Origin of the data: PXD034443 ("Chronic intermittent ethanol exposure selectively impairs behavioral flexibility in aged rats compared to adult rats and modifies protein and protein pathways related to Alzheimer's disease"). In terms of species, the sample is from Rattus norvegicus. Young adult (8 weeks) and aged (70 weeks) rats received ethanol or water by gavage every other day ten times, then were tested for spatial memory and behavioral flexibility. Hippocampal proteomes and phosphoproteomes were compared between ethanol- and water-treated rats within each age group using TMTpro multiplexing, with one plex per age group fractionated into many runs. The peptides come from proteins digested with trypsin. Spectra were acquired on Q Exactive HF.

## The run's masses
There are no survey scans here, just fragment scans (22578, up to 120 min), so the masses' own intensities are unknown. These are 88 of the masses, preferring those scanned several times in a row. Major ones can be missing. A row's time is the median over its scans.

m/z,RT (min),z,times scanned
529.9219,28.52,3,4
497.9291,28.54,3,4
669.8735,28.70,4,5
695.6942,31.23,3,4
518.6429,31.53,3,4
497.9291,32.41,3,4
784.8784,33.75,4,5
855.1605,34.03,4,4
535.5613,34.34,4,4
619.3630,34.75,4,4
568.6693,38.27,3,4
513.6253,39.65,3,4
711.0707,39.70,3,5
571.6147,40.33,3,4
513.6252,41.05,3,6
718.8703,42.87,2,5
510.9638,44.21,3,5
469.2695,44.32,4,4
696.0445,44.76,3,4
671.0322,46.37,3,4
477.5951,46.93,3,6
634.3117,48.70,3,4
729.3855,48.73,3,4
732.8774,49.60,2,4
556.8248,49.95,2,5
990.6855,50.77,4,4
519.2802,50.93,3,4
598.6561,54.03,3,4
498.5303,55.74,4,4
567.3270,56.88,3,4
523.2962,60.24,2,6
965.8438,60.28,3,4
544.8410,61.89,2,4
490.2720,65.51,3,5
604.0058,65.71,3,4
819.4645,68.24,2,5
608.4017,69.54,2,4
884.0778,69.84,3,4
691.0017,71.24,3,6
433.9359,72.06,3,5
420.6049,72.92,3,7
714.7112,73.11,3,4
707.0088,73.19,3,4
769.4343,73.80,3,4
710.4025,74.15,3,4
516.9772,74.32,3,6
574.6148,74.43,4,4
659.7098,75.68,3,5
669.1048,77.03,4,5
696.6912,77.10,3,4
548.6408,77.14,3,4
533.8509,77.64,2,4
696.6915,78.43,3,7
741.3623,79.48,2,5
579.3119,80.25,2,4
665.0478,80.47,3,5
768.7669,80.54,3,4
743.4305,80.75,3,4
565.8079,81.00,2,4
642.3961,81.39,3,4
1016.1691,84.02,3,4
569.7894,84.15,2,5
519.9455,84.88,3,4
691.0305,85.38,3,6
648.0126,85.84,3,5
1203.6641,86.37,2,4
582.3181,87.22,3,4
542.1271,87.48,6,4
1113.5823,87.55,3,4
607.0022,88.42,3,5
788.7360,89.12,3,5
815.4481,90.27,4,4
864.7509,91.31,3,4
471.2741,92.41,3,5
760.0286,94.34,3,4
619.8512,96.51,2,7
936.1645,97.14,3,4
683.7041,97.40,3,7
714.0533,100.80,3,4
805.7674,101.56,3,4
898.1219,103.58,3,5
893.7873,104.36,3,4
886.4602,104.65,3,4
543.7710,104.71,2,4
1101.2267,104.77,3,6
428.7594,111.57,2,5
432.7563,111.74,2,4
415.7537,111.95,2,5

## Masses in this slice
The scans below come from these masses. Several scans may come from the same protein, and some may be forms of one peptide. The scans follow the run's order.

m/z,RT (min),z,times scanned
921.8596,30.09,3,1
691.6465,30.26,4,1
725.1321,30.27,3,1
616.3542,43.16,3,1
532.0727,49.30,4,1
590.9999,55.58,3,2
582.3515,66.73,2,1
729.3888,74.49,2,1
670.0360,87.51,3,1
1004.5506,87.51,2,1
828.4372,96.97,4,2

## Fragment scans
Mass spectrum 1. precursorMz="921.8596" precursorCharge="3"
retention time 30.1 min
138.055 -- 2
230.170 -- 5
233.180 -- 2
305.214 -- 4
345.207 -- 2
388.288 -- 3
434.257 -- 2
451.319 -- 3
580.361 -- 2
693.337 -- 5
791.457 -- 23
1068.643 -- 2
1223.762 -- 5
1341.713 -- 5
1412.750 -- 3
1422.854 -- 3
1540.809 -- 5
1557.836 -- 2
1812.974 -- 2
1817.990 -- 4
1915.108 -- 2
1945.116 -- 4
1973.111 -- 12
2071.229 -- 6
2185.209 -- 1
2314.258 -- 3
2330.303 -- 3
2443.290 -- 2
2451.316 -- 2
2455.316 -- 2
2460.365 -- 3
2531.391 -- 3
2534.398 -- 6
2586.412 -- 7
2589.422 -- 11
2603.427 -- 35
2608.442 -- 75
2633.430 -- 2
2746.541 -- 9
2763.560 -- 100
Annotated peaks: y1 (451.319); y2 (580.361); y4 (791.457); y5 (1223.762); y7 (1422.854); y10 (2071.229); y13 (2330.303); b1 (434.257); b4 (693.337); b7 (1341.713); b8 (1412.750); b9 (1540.809); b10 (1973.111); a10 (1945.116); prec (2763.560); intact tag (305.214)
Match: [TMTpro]-ESGDK[TMTpro]SEAQK[TMTpro]PNEK[TMTpro] (99%)
From: Hypoxia up-regulated protein 1 (Hyou1, Q63617)

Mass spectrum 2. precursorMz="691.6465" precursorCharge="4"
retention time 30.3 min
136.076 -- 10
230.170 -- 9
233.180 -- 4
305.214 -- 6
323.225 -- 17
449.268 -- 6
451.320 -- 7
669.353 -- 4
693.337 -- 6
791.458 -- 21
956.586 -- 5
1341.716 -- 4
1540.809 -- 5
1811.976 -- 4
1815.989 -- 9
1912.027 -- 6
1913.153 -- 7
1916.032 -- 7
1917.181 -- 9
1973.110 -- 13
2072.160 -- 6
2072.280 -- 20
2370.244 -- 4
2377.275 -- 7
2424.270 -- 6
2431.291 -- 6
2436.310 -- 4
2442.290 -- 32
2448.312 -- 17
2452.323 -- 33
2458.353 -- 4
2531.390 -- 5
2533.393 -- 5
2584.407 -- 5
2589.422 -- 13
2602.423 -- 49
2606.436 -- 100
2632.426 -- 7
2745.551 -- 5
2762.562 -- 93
The same neutral mass as scan 1, at another charge and at about the same time. The peaks in common include scan 1's b4, b7, b9, b10, y1 and y4.
Annotated peaks: y1 (451.320); y4 (791.458); b4 (693.337); b7 (1341.716); b9 (1540.809); b10 (1973.110); intact tag (305.214)
Match: [TMTpro]-ESGDK[TMTpro]SEAQK[TMTpro]PNEK[TMTpro] (90%)
From: Hypoxia up-regulated protein 1 (Hyou1, Q63617)

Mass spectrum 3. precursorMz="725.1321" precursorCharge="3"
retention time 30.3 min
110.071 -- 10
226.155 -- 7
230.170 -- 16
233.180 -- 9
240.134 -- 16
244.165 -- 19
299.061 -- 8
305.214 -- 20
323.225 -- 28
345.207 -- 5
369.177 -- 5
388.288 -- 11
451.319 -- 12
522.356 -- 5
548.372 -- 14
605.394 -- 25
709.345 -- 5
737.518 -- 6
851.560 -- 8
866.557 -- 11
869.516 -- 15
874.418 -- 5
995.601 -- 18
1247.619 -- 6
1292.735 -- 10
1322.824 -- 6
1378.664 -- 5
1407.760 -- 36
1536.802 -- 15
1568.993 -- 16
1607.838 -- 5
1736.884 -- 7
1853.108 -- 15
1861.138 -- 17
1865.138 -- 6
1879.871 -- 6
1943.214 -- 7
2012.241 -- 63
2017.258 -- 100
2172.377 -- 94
Annotated peaks: y1 (451.319); y3 (605.394); y7 (1322.824); b1 (737.518); b2 (851.560); b6 (1568.993); intact tag (305.214)
Match: [TMTpro]-K[TMTpro]NPTSK[TMTpro]PGK[TMTpro] (90%)
From: Transient receptor potential cation channel subfamily V member 2 (Trpv2, Q9WUD2)

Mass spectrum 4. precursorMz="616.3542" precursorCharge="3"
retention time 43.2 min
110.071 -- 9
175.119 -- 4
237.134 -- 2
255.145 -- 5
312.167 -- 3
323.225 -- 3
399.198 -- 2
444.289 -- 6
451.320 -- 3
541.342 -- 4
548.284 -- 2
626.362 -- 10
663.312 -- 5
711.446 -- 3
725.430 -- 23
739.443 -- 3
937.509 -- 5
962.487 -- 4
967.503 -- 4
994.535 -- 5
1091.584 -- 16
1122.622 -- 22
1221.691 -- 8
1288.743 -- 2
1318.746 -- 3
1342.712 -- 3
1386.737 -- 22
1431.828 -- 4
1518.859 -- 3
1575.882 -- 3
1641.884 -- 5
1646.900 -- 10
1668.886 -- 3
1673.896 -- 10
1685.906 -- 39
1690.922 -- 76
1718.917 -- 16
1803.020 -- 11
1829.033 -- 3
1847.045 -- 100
Annotated peaks: y1 (175.119); y6 (626.362); y7 (725.430); y9 (937.509); y10 (994.535); y11 (1091.584); y14 (1386.737); b8 (1122.622); b9 (1221.691); b10 (1318.746); b11 (1431.828); b12 (1518.859); b13 (1575.882); y2-17 (255.145); y3-17 (312.167); y4-17 (399.198); b2-17 (541.342); b4-17 (739.443); prec (1847.045)
Match: [TMTpro]-RPPTPGPDVPISGPR (99%)
From: Proline rich 36 (Prr36, D3ZUH5)

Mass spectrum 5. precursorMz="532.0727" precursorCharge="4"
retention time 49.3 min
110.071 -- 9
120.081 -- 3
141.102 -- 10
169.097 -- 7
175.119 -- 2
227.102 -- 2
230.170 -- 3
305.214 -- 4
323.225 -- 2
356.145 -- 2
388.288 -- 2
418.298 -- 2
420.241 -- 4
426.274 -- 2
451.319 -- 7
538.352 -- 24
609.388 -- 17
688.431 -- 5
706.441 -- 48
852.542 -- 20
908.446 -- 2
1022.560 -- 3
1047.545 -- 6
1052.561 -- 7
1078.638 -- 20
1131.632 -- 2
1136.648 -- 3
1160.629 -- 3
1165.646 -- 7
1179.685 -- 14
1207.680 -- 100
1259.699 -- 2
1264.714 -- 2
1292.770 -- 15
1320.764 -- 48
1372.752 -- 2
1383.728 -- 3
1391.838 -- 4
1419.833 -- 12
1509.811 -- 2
Annotated peaks: y1 (451.319); y2 (538.352); y3 (609.388); y4 (706.441); b1 (420.241); b2 (852.542); b4 (1078.638); b5 (1207.680); b6 (1320.764); b7 (1419.833); y4-18 (688.431); a5 (1179.685); a6 (1292.770); a7 (1391.838); PA-28 internal (141.102); PA internal (169.097); PE internal (227.102); PEE internal (356.145); intact tag (305.214)
Match: [TMTpro]-DK[TMTpro]PEEIVPASK[TMTpro] (99%)
From: SH3 and multiple ankyrin repeat domains protein 2 (Shank2, Q9QX74)

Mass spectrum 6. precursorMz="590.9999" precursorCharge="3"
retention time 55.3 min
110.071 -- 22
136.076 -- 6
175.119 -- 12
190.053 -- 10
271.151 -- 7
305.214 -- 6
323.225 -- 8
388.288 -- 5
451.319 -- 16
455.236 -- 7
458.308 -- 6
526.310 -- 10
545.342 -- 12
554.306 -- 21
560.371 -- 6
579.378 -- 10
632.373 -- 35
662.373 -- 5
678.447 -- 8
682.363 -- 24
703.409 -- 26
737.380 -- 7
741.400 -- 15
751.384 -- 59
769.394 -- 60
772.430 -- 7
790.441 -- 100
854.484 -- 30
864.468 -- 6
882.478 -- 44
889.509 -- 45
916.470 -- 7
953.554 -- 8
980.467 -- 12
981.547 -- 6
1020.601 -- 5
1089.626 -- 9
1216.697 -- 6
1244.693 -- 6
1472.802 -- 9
Annotated peaks: y1 (175.119); y4 (458.308); y5 (545.342); y6 (632.373); y7 (703.409); y8 (790.441); y9 (889.509); y11 (1089.626); b2 (271.151); b4 (455.236); b5 (554.306); b6 (682.363); b7 (769.394); b8 (882.478); b9 (981.547); y8-18 (772.430); b7-18 (751.384); b8-18 (864.468); a5 (526.310); a7 (741.400); a8 (854.484); a9 (953.554)
Match: NRPSVQSLVSASSLVAR (99%)
From: Proline rich 36 (Prr36, D3ZUH5)

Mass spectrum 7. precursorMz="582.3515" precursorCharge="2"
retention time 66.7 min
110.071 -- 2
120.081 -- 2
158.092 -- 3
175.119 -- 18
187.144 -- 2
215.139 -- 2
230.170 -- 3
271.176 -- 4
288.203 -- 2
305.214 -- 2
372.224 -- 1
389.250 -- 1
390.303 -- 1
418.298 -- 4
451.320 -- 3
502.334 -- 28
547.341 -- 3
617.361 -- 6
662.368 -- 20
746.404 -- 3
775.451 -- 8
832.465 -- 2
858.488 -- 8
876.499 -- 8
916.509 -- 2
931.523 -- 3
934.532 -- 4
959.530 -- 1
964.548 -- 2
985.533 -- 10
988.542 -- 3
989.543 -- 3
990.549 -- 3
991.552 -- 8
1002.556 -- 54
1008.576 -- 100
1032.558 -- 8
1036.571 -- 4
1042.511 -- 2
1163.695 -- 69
Annotated peaks: y1 (175.119); y2 (288.203); y3 (389.250); y4 (502.334); y5 (617.361); y6 (746.404); b1 (418.298); b2 (547.341); b3 (662.368); b4 (775.451); b5 (876.499); y1-17 (158.092); y2-17 (271.176); y3-17 (372.224); b5-18 (858.488); a1 (390.303); prec (1163.695); intact tag (305.214)
Match: [TMTpro]-LEDLTLR (99%)
From: Hypoxia up-regulated protein 1 (Hyou1, Q63617)

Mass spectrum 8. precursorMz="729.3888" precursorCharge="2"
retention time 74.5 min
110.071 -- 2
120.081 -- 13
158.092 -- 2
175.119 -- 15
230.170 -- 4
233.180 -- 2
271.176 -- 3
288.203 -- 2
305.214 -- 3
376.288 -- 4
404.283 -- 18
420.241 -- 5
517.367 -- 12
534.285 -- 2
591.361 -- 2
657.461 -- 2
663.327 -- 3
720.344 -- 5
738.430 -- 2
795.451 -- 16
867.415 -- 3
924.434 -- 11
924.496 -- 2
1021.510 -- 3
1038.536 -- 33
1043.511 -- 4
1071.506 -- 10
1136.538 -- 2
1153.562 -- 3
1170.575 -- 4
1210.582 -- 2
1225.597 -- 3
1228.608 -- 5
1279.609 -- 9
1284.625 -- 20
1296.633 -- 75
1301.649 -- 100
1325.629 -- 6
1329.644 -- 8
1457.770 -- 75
Annotated peaks: y1 (175.119); y2 (288.203); y5 (591.361); y6 (738.430); y7 (795.451); y8 (924.496); y9 (1038.536); b1 (420.241); b2 (534.285); b3 (663.327); b4 (720.344); b5 (867.415); b6 (924.434); b7 (1071.506); b8 (1170.575); y1-17 (158.092); y2-17 (271.176); y9-17 (1021.510); a7 (1043.511); prec (1457.770); imm F (120.081); intact tag (305.214)
Match: [TMTpro]-DNEGFGFVLR (99%)
From: SH3 and multiple ankyrin repeat domains protein 2 (Shank2, Q9QX74)

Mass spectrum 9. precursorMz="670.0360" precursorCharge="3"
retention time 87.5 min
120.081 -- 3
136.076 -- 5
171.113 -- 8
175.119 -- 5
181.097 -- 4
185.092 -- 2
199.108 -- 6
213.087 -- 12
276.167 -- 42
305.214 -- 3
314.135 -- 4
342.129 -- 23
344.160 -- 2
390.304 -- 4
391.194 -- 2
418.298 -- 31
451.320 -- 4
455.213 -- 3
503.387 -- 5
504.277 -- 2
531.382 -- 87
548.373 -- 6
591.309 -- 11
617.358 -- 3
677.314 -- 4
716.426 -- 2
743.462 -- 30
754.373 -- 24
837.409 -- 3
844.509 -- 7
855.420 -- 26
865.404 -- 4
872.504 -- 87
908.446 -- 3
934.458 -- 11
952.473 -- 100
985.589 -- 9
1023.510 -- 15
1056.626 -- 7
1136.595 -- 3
Annotated peaks: y1 (175.119); y2 (276.167); y3 (391.194); y4 (504.277); y5 (591.309); y6 (754.373); y7 (855.420); y8 (952.473); y9 (1023.510); y10 (1136.595); b1 (418.298); b2 (531.382); b4 (743.462); b5 (872.504); b6 (985.589); b7 (1056.626); y7-18 (837.409); y8-18 (934.458); a1 (390.304); a2 (503.387); a5 (844.509); PT-28 internal (171.113); PT-18 internal (181.097); PD-28 internal (185.092); PT internal (199.108); PD internal (213.087); PDE internal (342.129); IPDE internal (455.213); PTYSLD internal (677.314); imm Y (136.076); intact tag (305.214)
Match: [TMTpro]-LIPDELAPTYSLDTR (99%)
From: Echinoderm microtubule-associated protein-like 2 (Eml2, Q6P6T4)

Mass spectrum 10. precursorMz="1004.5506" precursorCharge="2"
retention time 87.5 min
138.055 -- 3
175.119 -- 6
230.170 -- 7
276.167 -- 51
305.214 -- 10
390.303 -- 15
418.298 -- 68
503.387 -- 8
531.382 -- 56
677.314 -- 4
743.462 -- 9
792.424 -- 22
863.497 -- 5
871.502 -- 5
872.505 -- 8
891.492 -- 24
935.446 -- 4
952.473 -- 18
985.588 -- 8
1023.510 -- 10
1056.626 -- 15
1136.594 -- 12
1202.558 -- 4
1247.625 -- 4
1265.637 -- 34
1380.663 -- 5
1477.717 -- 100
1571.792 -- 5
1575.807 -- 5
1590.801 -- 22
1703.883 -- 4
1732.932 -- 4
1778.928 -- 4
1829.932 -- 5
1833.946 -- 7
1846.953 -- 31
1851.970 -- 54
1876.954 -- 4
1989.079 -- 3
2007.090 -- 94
The same neutral mass as scan 9, at another charge and at about the same time. Recurring here: that scan's b5, b6, b7, y1, y2, y8, y9 and y10.
Annotated peaks: y1 (175.119); y2 (276.167); y8 (952.473); y9 (1023.510); y10 (1136.594); y11 (1265.637); y12 (1380.663); y13 (1477.717); y14 (1590.801); b1 (418.298); b2 (531.382); b4 (743.462); b5 (872.505); b6 (985.588); b7 (1056.626); b13 (1732.932); y8-17 (935.446); y11-18 (1247.625); a1 (390.303); a2 (503.387); PTYSLD internal (677.314); intact tag (305.214)
Match: [TMTpro]-LIPDELAPTYSLDTR (99%)
From: Echinoderm microtubule-associated protein-like 2 (Eml2, Q6P6T4)

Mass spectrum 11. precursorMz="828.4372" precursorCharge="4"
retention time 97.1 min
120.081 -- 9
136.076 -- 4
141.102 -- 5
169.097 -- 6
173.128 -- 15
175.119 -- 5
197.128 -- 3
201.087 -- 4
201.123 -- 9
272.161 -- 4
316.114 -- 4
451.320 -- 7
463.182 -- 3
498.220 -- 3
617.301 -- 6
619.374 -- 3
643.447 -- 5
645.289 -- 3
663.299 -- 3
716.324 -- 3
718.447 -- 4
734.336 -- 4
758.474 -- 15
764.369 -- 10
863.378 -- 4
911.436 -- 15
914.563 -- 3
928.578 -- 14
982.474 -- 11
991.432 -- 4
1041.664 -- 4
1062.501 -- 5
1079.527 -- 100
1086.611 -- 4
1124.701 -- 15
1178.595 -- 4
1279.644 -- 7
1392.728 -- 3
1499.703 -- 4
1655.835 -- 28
Annotated peaks: y1 (175.119); y5 (617.301); y6 (764.369); y7 (911.436); y8 (982.474); y9 (1079.527); y10 (1178.595); y11 (1279.644); y12 (1392.728); b2 (201.123); b3 (272.161); b6 (663.299); b7 (734.336); b8 (863.378); b9 (991.432); y9-17 (1062.501); b5-18 (498.220); b6-18 (645.289); b7-18 (716.324); a2 (173.128); PA-28 internal (141.102); PA internal (169.097); VP internal (197.128); AE internal (201.087); AED internal (316.114); AEDF internal (463.182); K[TMTpro]DA internal (619.374); PIK[TMTpro] internal (643.447); K[TMTpro]DAV internal (718.447); PIK[TMTpro]D internal (758.474); PIK[TMTpro]DAV internal (928.578); imm F (120.081)
Match: SLAEDFAEQPIK[TMTpro]DAVITVPAFFNQAER (99%)
From: Hypoxia up-regulated protein 1 (Hyou1, Q63617)

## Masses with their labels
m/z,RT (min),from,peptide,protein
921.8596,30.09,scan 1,[TMTpro]-ESGDK[TMTpro]SEAQK[TMTpro]PNEK[TMTpro],Hyou1
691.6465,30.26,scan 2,[TMTpro]-ESGDK[TMTpro]SEAQK[TMTpro]PNEK[TMTpro],Hyou1
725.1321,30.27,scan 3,[TMTpro]-K[TMTpro]NPTSK[TMTpro]PGK[TMTpro],Trpv2
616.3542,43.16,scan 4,[TMTpro]-RPPTPGPDVPISGPR,Prr36
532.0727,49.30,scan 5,[TMTpro]-DK[TMTpro]PEEIVPASK[TMTpro],Shank2
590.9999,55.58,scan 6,NRPSVQSLVSASSLVAR,Prr36
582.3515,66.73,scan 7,[TMTpro]-LEDLTLR,Hyou1
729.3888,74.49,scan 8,[TMTpro]-DNEGFGFVLR,Shank2
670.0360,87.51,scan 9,[TMTpro]-LIPDELAPTYSLDTR,Eml2
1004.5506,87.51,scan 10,[TMTpro]-LIPDELAPTYSLDTR,Eml2
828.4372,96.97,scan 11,SLAEDFAEQPIK[TMTpro]DAVITVPAFFNQAER,Hyou1

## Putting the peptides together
- Scans 1, 2, 7 and 11: 3 peptides of Hypoxia up-regulated protein 1 (Hyou1, Q63617). These scans cover residues 159-185, 656-669 and 723-729 of its 999 residues.
- Scans 4 and 6: 2 peptides of Proline rich 36 (Prr36, D3ZUH5). These scans cover residues 304-320 and 810-824 of its 1079 residues.
- Scans 5 and 8: 2 peptides of SH3 and multiple ankyrin repeat domains protein 2 (Shank2, Q9QX74). These scans cover residues 255-264 and 396-406 of its 1474 residues.